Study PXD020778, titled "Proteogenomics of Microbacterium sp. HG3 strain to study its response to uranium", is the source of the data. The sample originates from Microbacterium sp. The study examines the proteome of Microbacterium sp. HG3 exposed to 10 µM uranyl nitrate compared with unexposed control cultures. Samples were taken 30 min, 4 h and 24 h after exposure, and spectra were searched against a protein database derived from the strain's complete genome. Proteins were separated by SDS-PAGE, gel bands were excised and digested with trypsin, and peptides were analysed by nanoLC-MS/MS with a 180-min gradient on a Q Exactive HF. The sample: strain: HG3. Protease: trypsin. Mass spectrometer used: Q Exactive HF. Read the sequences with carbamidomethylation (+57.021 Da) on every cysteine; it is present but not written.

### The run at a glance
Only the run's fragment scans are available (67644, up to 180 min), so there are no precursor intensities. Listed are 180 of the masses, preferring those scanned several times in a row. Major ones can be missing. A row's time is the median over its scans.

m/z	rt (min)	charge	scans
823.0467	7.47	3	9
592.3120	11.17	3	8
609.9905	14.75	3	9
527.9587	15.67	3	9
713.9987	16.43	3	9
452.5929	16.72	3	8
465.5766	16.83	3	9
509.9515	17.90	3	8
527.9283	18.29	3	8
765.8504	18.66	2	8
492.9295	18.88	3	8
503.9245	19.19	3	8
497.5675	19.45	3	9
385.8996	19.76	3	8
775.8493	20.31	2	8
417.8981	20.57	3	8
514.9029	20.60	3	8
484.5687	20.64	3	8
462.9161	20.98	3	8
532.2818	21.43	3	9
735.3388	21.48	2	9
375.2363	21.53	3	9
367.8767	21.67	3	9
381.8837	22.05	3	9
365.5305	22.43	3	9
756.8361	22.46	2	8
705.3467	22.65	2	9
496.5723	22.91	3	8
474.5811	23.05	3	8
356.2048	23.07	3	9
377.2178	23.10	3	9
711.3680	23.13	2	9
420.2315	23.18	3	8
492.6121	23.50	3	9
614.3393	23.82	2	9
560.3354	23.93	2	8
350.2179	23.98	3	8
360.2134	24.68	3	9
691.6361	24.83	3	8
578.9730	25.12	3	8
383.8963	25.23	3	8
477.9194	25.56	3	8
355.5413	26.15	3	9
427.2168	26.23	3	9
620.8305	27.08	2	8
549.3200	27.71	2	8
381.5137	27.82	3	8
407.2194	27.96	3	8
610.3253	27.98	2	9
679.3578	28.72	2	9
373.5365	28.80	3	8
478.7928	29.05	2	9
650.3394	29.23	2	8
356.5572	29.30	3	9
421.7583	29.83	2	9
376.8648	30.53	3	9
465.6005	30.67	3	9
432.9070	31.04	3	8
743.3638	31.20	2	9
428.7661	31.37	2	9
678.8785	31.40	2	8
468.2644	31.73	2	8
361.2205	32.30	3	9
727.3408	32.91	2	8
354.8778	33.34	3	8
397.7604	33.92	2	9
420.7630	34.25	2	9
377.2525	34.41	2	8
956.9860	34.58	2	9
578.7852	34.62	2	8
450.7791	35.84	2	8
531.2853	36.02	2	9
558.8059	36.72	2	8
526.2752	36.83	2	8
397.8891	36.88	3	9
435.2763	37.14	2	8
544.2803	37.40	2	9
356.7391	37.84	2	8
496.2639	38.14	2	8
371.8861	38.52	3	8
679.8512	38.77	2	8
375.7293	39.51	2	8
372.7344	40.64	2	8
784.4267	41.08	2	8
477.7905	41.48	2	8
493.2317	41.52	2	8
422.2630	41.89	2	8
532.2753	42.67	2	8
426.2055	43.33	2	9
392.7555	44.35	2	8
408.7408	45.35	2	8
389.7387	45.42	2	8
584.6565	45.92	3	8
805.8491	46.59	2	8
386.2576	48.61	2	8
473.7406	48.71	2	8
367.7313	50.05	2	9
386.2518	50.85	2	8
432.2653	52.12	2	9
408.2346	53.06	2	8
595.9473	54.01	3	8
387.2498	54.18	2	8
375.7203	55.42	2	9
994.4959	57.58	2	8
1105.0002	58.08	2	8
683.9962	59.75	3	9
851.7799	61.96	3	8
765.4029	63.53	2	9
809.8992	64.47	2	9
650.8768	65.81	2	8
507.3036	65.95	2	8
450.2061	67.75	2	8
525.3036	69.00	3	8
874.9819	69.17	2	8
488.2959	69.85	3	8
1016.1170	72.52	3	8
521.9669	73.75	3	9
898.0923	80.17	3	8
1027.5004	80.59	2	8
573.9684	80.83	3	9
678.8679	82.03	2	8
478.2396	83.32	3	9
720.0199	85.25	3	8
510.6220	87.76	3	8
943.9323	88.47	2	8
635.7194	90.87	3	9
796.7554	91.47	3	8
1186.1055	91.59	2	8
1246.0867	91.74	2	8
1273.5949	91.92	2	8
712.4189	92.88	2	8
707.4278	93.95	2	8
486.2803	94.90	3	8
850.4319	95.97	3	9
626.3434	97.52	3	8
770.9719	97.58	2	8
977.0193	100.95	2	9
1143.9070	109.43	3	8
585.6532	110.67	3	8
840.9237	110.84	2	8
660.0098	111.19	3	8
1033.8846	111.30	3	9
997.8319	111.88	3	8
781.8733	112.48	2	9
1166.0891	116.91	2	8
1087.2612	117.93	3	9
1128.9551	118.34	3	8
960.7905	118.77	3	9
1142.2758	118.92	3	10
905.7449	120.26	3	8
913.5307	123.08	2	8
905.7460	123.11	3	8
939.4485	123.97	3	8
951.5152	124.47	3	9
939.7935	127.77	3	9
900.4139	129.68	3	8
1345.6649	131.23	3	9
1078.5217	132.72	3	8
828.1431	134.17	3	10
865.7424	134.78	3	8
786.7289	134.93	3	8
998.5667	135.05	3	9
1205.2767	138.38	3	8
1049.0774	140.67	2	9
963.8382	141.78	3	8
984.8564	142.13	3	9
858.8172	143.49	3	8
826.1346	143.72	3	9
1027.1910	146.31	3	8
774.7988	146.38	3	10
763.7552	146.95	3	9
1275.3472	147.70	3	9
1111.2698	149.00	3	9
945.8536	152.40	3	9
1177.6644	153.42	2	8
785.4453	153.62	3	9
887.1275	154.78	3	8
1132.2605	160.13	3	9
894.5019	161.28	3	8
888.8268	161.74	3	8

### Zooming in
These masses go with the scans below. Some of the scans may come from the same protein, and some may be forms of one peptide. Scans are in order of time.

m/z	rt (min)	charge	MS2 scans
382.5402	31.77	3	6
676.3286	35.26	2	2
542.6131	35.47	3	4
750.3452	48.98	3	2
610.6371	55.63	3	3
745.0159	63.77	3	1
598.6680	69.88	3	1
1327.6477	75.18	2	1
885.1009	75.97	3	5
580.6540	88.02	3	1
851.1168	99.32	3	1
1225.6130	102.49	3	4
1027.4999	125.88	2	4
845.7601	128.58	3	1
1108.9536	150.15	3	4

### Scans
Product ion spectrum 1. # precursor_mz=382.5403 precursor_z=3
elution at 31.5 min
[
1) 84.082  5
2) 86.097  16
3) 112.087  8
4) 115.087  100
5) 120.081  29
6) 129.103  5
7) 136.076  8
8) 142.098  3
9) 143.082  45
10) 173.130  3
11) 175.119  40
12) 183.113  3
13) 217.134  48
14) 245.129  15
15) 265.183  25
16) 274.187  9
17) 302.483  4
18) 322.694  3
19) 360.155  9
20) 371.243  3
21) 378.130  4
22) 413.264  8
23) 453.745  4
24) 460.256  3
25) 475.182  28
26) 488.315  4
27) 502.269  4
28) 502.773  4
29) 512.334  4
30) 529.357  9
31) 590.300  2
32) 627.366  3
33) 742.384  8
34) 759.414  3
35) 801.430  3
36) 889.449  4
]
Identified fragments: 175.119 y1 | 274.187 y2 | 529.357 y4 | 265.183 y4^2 | 322.694 y5^2 | 759.414 y6 | 453.745 y7^2 | 502.269 y8^2 | 143.082 b2 | 413.264 y3-17 | 512.334 y4-17 | 627.366 y5-17 | 742.384 y6-17 | 889.449 y7-17 | 115.087 a2 | 217.134 internal PF-28 | 245.129 internal PF | 360.155 internal PFD | 378.130 internal FDD | 475.182 internal PFDD | 112.087 Imm-R-17 | 120.081 Imm-F | 502.773 y8^2+i
Ranking:
1. AAPFDDVRVR | 99%
From: ABC transporter substrate-binding protein (MLI01_02740, A0A4Y4B3E1, Microbacterium maritypicum)

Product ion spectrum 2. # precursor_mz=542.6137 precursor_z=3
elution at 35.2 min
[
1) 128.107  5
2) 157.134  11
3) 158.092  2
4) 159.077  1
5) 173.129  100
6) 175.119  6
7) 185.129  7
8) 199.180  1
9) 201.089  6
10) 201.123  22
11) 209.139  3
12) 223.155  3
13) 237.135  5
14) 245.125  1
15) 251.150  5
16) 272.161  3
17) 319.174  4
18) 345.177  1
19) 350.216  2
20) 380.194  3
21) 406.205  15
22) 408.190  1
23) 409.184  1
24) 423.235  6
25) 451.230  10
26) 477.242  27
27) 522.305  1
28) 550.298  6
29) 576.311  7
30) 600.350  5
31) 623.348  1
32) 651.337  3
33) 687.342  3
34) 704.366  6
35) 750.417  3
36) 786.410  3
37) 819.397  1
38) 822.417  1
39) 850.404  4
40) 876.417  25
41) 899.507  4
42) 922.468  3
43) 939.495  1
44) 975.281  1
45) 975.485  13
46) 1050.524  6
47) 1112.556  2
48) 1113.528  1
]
Identified fragments: 175.119 y1 | 319.174 y3 | 406.205 y4 | 477.242 y5 | 576.311 y6 | 704.366 y7 | 819.397 y8 | 876.417 y9 | 975.485 y10 | 1112.556 y11 | 201.123 b2 | 272.161 b3 | 750.417 b7 | 922.468 b9 | 1050.524 b10 | 158.092 y1-17 | 245.125 y2-17 | 687.342 y7-17 | 173.129 a2 | 157.134 internal LA-28 | 159.077 internal AS | 185.129 internal LA | 201.089 internal AE | 209.139 internal HV-28 | 223.155 internal LH-28 | 237.135 internal HV | 251.150 internal LH | 380.194 internal ELH | 409.184 internal HVGD | 451.230 internal AELH
Ranking:
1. SLAELHVGDQVASGSR | 99%

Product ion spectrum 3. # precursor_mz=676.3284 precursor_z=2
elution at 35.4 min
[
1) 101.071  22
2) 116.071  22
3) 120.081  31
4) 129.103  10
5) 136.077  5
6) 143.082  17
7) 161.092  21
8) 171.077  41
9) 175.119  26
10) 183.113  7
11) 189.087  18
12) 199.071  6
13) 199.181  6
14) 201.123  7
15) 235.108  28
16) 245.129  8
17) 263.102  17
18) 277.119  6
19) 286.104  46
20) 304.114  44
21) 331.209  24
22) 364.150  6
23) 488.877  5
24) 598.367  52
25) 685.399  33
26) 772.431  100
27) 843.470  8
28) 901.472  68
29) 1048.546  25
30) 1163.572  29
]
Identified fragments: 175.119 y1 | 331.209 y3 | 598.367 y6 | 685.399 y7 | 772.431 y8 | 901.472 y9 | 1048.546 y10 | 1163.572 y11 | 189.087 b2 | 304.114 b3 | 171.077 b2-18 | 286.104 b3-18 | 161.092 a2 | 235.108 internal DF-28 | 263.102 internal DF | 277.119 internal FE | 364.150 internal TDF | 120.081 Imm-F
Ranking:
1. STDFESSPAVGVR | 99%

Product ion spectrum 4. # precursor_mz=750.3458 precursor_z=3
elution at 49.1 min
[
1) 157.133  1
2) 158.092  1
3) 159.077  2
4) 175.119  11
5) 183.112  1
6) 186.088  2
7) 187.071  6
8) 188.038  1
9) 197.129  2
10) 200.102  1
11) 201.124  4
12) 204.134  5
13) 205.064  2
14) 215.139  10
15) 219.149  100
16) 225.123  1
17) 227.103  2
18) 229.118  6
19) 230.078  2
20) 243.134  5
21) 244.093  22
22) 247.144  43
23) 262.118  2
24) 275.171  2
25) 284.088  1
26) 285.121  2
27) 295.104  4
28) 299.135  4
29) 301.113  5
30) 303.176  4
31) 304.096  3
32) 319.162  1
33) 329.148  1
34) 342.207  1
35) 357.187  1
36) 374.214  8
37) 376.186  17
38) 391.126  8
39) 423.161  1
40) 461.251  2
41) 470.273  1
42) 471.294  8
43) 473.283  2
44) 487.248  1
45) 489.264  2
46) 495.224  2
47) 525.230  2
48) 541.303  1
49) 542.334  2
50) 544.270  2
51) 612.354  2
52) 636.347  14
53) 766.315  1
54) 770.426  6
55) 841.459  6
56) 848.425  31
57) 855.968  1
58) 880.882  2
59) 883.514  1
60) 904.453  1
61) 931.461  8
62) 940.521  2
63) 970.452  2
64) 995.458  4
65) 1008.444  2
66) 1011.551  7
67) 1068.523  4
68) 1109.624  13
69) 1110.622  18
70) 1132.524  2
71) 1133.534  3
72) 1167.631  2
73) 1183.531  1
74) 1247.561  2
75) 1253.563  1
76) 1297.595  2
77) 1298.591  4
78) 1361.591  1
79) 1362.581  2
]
Identified fragments: 175.119 y1 | 303.176 y2 | 374.214 y3 | 473.283 y4 | 636.347 y5 | 848.425 y7 | 995.458 y8 | 1132.524 y9 | 1361.591 y11 | 880.882 y15^2 | 247.144 b2 | 376.186 b3 | 489.264 b4 | 158.092 y1-17 | 357.187 y3-17 | 931.461 y8-64 | 1068.523 y9-64 | 1297.595 y11-64 | 219.149 a2 | 186.088 internal AN | 200.102 internal AQ | 201.124 internal VE-28 | 215.139 internal EL-28 | 225.123 internal EL-18 | 229.118 internal VE | 230.078 internal ND | 243.134 internal EL | 301.113 internal AND
Ranking:
1. FVELANDVNDHM[Oxidation]PDYVAQR | 99%
Probable co-eluting peptide: GFGAGVAVASAAAPTPR (2+, m/z 750.40): 262.118 b3 | 470.273 y4 | 940.521 y10 | 1011.551 y11 | 1110.622 y12

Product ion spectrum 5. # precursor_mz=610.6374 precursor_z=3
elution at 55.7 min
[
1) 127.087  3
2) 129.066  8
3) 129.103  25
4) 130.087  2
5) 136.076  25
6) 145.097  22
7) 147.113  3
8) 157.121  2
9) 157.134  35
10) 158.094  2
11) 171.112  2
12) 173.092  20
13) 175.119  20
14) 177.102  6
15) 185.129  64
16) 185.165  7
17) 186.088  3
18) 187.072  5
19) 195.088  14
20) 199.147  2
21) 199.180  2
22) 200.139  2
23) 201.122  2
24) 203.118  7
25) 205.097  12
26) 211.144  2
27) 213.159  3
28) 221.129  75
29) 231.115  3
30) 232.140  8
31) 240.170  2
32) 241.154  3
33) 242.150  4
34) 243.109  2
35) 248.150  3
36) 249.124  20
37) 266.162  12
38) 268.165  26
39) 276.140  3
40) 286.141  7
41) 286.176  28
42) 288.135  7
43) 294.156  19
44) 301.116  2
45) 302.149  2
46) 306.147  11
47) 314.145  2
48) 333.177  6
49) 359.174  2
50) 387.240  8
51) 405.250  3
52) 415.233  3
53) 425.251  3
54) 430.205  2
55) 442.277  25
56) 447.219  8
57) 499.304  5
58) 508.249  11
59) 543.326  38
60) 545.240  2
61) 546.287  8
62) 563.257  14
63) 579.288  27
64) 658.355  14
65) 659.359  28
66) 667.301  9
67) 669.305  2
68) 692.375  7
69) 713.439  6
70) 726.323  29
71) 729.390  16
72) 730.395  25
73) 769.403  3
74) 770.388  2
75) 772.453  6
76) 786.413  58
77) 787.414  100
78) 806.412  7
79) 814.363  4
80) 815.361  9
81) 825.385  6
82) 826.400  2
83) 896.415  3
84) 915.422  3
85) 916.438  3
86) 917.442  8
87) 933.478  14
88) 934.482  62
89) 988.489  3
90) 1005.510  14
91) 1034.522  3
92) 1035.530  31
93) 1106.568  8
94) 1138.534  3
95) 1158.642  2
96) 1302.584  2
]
Identified fragments: 175.119 y1 | 508.249 y4 | 579.288 y5 | 692.375 y6 | 806.412 y7 | 934.482 y9 | 1005.510 y10 | 195.088 b2 | 294.156 b3 | 563.257 b6 | 726.323 b7 | 825.385 b8 | 896.415 b9 | 1138.534 b12 | 158.094 y1-17 | 917.442 y9-17 | 988.489 y10-17 | 545.240 b6-18 | 266.162 a3 | 242.150 internal IAG | 243.109 internal GAN | 314.145 internal AGAN | 136.076 Imm-Y
Ranking:
1. HGVPGDYVAGANIAGFER | 99%

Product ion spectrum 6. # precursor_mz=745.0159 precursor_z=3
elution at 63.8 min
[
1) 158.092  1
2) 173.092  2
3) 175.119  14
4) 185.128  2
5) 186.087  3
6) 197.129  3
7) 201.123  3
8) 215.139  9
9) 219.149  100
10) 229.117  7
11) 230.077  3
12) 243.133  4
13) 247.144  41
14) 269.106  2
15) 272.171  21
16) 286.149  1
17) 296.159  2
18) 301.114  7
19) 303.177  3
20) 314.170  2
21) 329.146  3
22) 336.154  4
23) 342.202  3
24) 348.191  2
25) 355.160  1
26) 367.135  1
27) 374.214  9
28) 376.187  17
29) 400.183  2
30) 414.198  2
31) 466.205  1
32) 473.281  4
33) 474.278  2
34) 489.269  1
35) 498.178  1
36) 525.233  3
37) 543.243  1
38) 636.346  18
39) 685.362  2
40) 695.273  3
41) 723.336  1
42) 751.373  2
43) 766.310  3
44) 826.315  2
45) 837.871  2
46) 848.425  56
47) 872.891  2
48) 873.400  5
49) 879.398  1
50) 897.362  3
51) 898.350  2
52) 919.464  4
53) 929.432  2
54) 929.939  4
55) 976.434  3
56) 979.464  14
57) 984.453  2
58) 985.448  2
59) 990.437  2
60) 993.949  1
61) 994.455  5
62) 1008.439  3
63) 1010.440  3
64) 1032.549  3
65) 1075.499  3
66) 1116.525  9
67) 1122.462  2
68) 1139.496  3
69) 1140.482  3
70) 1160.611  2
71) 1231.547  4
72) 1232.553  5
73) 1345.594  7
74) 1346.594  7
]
Against scan 4, the neutral mass is about 15.99 Da lighter. Recurring here: that scan's b3, b4, y1, y2, y3, y4, y5 and y7. Shifted by that mass, divided by the ion's charge: that scan's y8 to 979.464, y9 to 1116.525, y11 to 1345.594, y15^2 to 872.891.
Identified fragments: 175.119 y1 | 303.177 y2 | 374.214 y3 | 473.281 y4 | 636.346 y5 | 751.373 y6 | 848.425 y7 | 979.464 y8 | 1116.525 y9 | 1231.547 y10 | 1345.594 y11 | 872.891 y15^2 | 929.432 y16^2 | 993.949 y17^2 | 247.144 b2 | 376.187 b3 | 489.269 b4 | 158.092 y1-17 | 286.149 y2-17 | 219.149 a2 | 348.191 a3 | 185.128 internal LA | 186.087 internal AN | 201.123 internal VE-28 | 215.139 internal EL-28 | 229.117 internal VE | 230.077 internal ND | 243.133 internal EL | 269.106 internal HM | 296.159 internal ELA-18 | 301.114 internal AND | 314.170 internal ELA | 329.146 internal NDV | 342.202 internal VEL | 367.135 internal NDH | 400.183 internal ANDV | 414.198 internal LAND | 466.205 internal VNDH | 498.178 internal NDHM | 929.939 y16^2+i | 1232.553 y10+i | 1346.594 y11+i
Ranking:
1. FVELANDVNDHMPDYVAQR | 99%

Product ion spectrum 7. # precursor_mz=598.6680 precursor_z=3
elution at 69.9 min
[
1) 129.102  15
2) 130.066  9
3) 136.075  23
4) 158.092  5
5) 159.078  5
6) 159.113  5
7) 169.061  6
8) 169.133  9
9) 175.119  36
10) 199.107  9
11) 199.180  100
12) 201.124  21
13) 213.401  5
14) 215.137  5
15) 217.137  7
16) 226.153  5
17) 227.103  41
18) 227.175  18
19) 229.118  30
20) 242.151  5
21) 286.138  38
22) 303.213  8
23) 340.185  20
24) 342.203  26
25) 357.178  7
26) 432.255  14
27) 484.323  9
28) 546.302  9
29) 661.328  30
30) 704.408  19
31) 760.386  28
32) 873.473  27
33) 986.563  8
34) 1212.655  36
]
Identified fragments: none made
Ranking: no confident match

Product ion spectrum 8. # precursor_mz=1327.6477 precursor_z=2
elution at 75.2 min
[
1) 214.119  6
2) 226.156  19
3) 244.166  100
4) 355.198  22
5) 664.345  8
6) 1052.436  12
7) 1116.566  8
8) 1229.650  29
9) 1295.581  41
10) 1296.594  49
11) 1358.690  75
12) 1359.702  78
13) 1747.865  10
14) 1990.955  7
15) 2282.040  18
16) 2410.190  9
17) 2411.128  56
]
Identified fragments: 244.166 y2 | 1295.581 y11 | 1116.566 b10 | 1229.650 b11 | 1358.690 b12 | 226.156 y2-18 | 355.198 y3-18 | 1296.594 y11+i | 1359.702 b12+i
Ranking:
1. GIGFEVEREVLEPGAYNEQYEPK selected as M+1 | 60%
2. something else | 40%
From: Peptide ABC transporter substrate-binding protein (MLI01_09800, A0A4Y4B2U1, Microbacterium maritypicum), if the peptide is right

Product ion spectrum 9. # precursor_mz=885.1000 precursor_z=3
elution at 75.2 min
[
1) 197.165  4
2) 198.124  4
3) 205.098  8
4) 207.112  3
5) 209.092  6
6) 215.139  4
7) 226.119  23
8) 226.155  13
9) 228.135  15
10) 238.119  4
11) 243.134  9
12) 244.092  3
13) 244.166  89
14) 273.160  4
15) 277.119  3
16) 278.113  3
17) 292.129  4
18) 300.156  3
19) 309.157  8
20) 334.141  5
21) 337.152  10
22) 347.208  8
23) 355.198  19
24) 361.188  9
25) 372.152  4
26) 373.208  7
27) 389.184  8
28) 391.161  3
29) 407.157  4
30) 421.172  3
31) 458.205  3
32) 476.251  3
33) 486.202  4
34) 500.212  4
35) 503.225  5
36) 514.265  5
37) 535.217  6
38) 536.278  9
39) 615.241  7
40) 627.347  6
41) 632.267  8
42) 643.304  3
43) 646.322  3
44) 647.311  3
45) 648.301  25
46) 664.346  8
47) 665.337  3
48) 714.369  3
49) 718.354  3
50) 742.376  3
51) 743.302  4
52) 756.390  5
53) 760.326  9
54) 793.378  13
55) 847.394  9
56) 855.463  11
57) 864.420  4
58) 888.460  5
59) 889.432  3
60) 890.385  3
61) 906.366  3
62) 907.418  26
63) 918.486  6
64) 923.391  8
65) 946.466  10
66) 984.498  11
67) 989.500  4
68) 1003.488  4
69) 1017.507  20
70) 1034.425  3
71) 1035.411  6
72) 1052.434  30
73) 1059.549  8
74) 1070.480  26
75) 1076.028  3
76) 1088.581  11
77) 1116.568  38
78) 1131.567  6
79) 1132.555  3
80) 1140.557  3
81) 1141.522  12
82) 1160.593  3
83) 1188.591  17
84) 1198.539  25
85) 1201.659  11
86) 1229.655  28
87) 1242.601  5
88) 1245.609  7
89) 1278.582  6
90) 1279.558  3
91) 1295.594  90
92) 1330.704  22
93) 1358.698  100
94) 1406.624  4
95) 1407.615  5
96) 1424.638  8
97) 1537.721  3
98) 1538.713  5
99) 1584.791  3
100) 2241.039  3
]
Identified fragments: 244.166 y2 | 373.208 y3 | 536.278 y4 | 793.378 y6 | 907.418 y7 | 1070.480 y8 | 1141.522 y9 | 1198.539 y10 | 1295.594 y11 | 648.301 y11^2 | 1424.638 y12 | 1537.721 y13 | 228.135 b3 | 888.460 b8 | 1017.507 b9 | 1116.568 b10 | 1229.655 b11 | 1358.698 b12 | 226.155 y2-18 | 355.198 y3-18 | 646.322 y5-18 | 647.311 y5-17 | 890.385 y7-17 | 1406.624 y12-18 | 1407.615 y12-17 | 1088.581 a10 | 1201.659 a11 | 1330.704 a12 | 205.098 internal GF | 215.139 internal LE-28 | 226.119 internal PGA | 243.134 internal LE | 244.092 internal NE | 277.119 internal FE | 278.113 internal YN | 292.129 internal QY | 334.141 internal GFE | 372.152 internal NEQ | 389.184 internal PGAY | 407.157 internal YNE | 421.172 internal EQY | 503.225 internal PGAYN | 514.265 internal EVER | 535.217 internal YNEQ | 632.267 internal PGAYNE | 1538.713 y13+i
Ranking:
1. GIGFEVEREVLEPGAYNEQYEPK | 99%
From: Peptide ABC transporter substrate-binding protein (MLI01_09800, A0A4Y4B2U1, Microbacterium maritypicum)

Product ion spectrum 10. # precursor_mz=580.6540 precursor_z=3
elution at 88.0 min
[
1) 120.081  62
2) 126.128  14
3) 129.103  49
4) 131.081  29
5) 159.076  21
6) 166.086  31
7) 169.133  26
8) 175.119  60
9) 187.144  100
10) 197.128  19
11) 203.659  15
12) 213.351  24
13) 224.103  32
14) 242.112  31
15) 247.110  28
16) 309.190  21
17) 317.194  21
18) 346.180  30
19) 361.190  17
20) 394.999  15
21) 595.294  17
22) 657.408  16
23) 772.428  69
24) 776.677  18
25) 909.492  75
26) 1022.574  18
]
Identified fragments: 175.119 y1 | 317.194 y3 | 657.408 y6 | 772.428 y7 | 909.492 y8 | 1022.574 y9 | 159.076 b2 | 242.112 b3-18 | 131.081 a2 | 346.180 internal VM[Oxidation]V
Ranking:
1. GTTIVM[Oxidation]VLHDLNLAAR | 90%
From: ABC transporter ATP-binding protein (NMQ05_01610, A0ACD4B6V6, Microbacterium maritypicum)

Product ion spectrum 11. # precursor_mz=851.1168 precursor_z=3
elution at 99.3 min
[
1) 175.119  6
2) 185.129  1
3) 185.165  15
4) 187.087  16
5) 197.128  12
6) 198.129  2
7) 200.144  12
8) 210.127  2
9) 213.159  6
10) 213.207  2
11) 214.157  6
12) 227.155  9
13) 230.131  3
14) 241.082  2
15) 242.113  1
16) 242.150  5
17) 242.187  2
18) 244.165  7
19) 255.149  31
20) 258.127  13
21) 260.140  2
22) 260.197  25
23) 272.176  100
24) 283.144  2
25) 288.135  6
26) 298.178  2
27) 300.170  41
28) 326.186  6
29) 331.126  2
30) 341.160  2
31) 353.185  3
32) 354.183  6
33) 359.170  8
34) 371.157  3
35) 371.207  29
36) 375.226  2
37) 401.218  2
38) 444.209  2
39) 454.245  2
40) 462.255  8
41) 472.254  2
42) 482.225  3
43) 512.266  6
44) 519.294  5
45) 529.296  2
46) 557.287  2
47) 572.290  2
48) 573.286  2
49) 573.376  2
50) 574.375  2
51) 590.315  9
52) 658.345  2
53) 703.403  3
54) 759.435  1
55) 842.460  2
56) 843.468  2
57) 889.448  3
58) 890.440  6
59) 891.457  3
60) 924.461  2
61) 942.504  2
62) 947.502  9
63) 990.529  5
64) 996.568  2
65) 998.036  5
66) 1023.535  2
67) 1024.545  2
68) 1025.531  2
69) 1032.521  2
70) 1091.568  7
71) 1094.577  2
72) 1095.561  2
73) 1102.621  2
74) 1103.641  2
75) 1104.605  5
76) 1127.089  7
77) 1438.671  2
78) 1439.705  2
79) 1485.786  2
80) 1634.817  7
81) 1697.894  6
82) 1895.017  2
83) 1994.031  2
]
Identified fragments: 260.197 y2 | 375.226 y3 | 462.255 y4 | 590.315 y5 | 703.403 y6 | 1485.786 y14 | 1697.894 y16 | 947.502 y18^2 | 998.036 y19^2 | 300.170 b2 | 371.207 b3 | 557.287 b4 | 658.345 b5 | 889.448 b16^2 | 242.187 y2-18 | 573.286 y5-17 | 942.504 y9-17 | 272.176 a2 | 529.296 a4 | 185.129 internal IA | 197.128 internal PV | 214.157 internal IQ-28 | 242.150 internal IQ | 260.140 internal WT-28 | 288.135 internal WT | 298.178 internal TPV | 331.126 internal QSD | 341.160 internal AWT-18 | 359.170 internal AWT | 444.209 internal IQSD | 472.254 internal IAWT
Ranking:
1. WIAWTPVPDDRAALANAIQSDLK | 99%
From: Peptide ABC transporter substrate-binding protein (MLI01_09800, A0A4Y4B2U1, Microbacterium maritypicum)

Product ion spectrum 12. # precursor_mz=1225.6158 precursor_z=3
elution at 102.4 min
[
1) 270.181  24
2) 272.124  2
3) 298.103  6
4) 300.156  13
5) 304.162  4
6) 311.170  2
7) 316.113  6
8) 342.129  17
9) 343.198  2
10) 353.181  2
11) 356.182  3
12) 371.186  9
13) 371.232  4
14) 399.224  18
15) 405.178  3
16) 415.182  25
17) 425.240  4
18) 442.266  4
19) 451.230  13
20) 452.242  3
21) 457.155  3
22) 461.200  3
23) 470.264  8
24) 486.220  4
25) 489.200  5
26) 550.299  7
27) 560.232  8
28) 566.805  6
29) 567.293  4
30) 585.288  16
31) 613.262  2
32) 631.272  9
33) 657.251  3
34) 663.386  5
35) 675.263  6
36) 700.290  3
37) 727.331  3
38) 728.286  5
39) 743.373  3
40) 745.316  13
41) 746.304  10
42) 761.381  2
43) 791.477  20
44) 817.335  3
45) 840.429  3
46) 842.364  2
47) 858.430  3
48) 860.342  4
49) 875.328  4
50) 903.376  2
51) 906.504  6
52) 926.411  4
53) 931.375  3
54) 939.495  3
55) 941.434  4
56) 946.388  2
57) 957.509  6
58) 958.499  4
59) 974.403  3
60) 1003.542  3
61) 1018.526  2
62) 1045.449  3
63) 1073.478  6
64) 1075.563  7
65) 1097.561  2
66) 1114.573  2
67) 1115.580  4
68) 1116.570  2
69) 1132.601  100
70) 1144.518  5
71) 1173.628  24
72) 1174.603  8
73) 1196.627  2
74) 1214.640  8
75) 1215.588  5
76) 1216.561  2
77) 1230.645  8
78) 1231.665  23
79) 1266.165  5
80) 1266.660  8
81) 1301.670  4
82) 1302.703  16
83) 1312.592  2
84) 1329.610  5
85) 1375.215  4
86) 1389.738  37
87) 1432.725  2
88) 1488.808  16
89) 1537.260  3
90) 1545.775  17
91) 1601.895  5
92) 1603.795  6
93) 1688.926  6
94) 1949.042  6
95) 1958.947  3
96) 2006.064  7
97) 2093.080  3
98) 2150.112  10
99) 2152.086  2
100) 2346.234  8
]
Identified fragments: 304.162 y2 | 451.230 y3 | 550.299 y4 | 663.386 y5 | 791.477 y6 | 906.504 y7 | 1132.601 y9 | 566.805 y9^2 | 1231.665 y10 | 1302.703 y11 | 1389.738 y12 | 1488.808 y13 | 1601.895 y14 | 1688.926 y15 | 1949.042 y17 | 2006.064 y18 | 1003.542 y18^2 | 2093.080 y19 | 2150.112 y20 | 1075.563 y20^2 | 2346.234 y22 | 1173.628 y22^2 | 1230.645 y23^2 | 1266.165 y24^2 | 1301.670 y25^2 | 1375.215 y26^2 | 1432.725 y27^2 | 1545.775 y29^2 | 270.181 b3 | 399.224 b4 | 470.264 b5 | 585.288 b6 | 926.411 b9 | 1073.478 b10 | 1144.518 b11 | 1018.526 y8-17 | 1115.580 y9-17 | 1214.640 y10-17 | 1537.260 y29-17^2 | 1603.795 b32-18^2 | 371.232 a4 | 442.266 a5 | 298.103 internal EAD-18 | 300.156 internal VEA | 311.170 internal NPV | 316.113 internal EAD | 342.129 internal DPE | 405.178 internal DFAA | 415.182 internal VEAD | 457.155 internal DPED | 489.200 internal PEDF | 560.232 internal PEDFA | 631.272 internal PEDFAA | 1266.660 y24^2+i
Ranking:
1. AVVEADPEDFAANPVGSGPYSLVSAVPEDKLVFER | 99%
From: ABC transporter substrate-binding protein (MLI01_02740, A0A4Y4B3E1, Microbacterium maritypicum)

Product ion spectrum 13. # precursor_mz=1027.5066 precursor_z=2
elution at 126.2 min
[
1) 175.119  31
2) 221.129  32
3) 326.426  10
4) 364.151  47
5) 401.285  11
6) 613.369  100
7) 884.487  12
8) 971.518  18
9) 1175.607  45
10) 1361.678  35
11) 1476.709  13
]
Identified fragments: 175.119 y1 | 401.285 y3 | 613.369 y5 | 884.487 y8 | 971.518 y9 | 1175.607 y11 | 1361.678 y12 | 1476.709 y13 | 364.151 b3 | 221.129 a2
Ranking:
1. TFDLTDWGFSGVDPDLLR | 90%
From: Peptide ABC transporter substrate-binding protein (MLI01_09800, A0A4Y4B2U1, Microbacterium maritypicum)

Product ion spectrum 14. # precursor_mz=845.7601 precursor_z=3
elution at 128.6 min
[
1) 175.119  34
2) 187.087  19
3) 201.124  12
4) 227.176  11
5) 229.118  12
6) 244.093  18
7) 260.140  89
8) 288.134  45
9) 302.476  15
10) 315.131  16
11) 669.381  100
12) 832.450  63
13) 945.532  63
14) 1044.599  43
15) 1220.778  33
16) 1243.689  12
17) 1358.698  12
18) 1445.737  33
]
Identified fragments: 175.119 y1 | 669.381 y5 | 832.450 y6 | 945.532 y7 | 1044.599 y8 | 1243.689 y10 | 1358.698 y11 | 1445.737 y12 | 288.134 b2 | 260.140 a2 | 201.124 internal LS | 227.176 internal LL | 229.118 internal DL | 244.093 internal DQ | 315.131 internal DQA
Ranking:
1. TWDQAFDLLSDQAVLYPLFHR | 90%
From: ABC transporter substrate-binding protein (MLI01_02740, A0A4Y4B3E1, Microbacterium maritypicum)

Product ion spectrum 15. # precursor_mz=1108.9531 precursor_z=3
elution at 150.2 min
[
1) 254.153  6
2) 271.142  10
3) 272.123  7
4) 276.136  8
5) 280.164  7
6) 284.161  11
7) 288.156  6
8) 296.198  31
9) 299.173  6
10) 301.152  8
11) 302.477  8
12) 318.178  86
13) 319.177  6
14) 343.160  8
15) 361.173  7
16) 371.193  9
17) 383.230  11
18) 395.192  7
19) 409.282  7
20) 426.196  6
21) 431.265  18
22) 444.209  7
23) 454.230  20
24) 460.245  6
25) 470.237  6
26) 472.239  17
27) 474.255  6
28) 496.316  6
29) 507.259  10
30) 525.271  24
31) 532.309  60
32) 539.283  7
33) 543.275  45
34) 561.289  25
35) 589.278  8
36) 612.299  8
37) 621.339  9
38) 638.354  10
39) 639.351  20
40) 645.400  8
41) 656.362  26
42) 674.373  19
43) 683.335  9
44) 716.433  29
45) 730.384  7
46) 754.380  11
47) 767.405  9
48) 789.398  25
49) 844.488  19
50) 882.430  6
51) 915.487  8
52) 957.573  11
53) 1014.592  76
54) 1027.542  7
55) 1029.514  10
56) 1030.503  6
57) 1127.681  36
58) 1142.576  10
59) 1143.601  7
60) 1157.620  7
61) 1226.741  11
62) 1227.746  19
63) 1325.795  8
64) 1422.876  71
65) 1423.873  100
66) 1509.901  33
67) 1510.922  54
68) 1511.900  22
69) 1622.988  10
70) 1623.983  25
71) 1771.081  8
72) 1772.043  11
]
Identified fragments: none made
Ranking: no peptide assigned

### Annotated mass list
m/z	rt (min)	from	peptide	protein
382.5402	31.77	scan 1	AAPFDDVRVR	ABC transporter substrate-binding protein (A0A4Y4B3E1)
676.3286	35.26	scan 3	STDFESSPAVGVR	-
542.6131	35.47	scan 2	SLAELHVGDQVASGSR	-
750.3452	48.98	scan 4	FVELANDVNDHM[Oxidation]PDYVAQR	-
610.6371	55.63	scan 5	HGVPGDYVAGANIAGFER	-
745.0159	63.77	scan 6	FVELANDVNDHMPDYVAQR	-
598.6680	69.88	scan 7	unknown	-
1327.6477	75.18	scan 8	GIGFEVEREVLEPGAYNEQYEPK selected as M+1 (uncertain)	Peptide ABC transporter substrate-binding protein (A0A4Y4B2U1), if the peptide is right
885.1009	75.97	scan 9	GIGFEVEREVLEPGAYNEQYEPK	Peptide ABC transporter substrate-binding protein (A0A4Y4B2U1)
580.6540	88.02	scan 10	GTTIVM[Oxidation]VLHDLNLAAR	ABC transporter ATP-binding protein (A0ACD4B6V6)
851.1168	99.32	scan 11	WIAWTPVPDDRAALANAIQSDLK	Peptide ABC transporter substrate-binding protein (A0A4Y4B2U1)
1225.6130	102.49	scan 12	AVVEADPEDFAANPVGSGPYSLVSAVPEDKLVFER	ABC transporter substrate-binding protein (A0A4Y4B3E1)
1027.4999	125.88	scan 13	TFDLTDWGFSGVDPDLLR	Peptide ABC transporter substrate-binding protein (A0A4Y4B2U1)
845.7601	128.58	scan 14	TWDQAFDLLSDQAVLYPLFHR	ABC transporter substrate-binding protein (A0A4Y4B3E1)
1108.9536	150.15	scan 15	unknown	-

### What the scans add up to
- Scans 1, 12 and 14: 3 peptides of ABC transporter substrate-binding protein (MLI01_02740, A0A4Y4B3E1, Microbacterium maritypicum). These scans cover residues 192-226, 298-307 and 480-500 of its 532 residues.
- Scans 9, 11 and 13: 3 peptides of Peptide ABC transporter substrate-binding protein (MLI01_09800, A0A4Y4B2U1, Microbacterium maritypicum). These scans cover residues 285-348 of its 435 residues. Scan 8 may belong here too.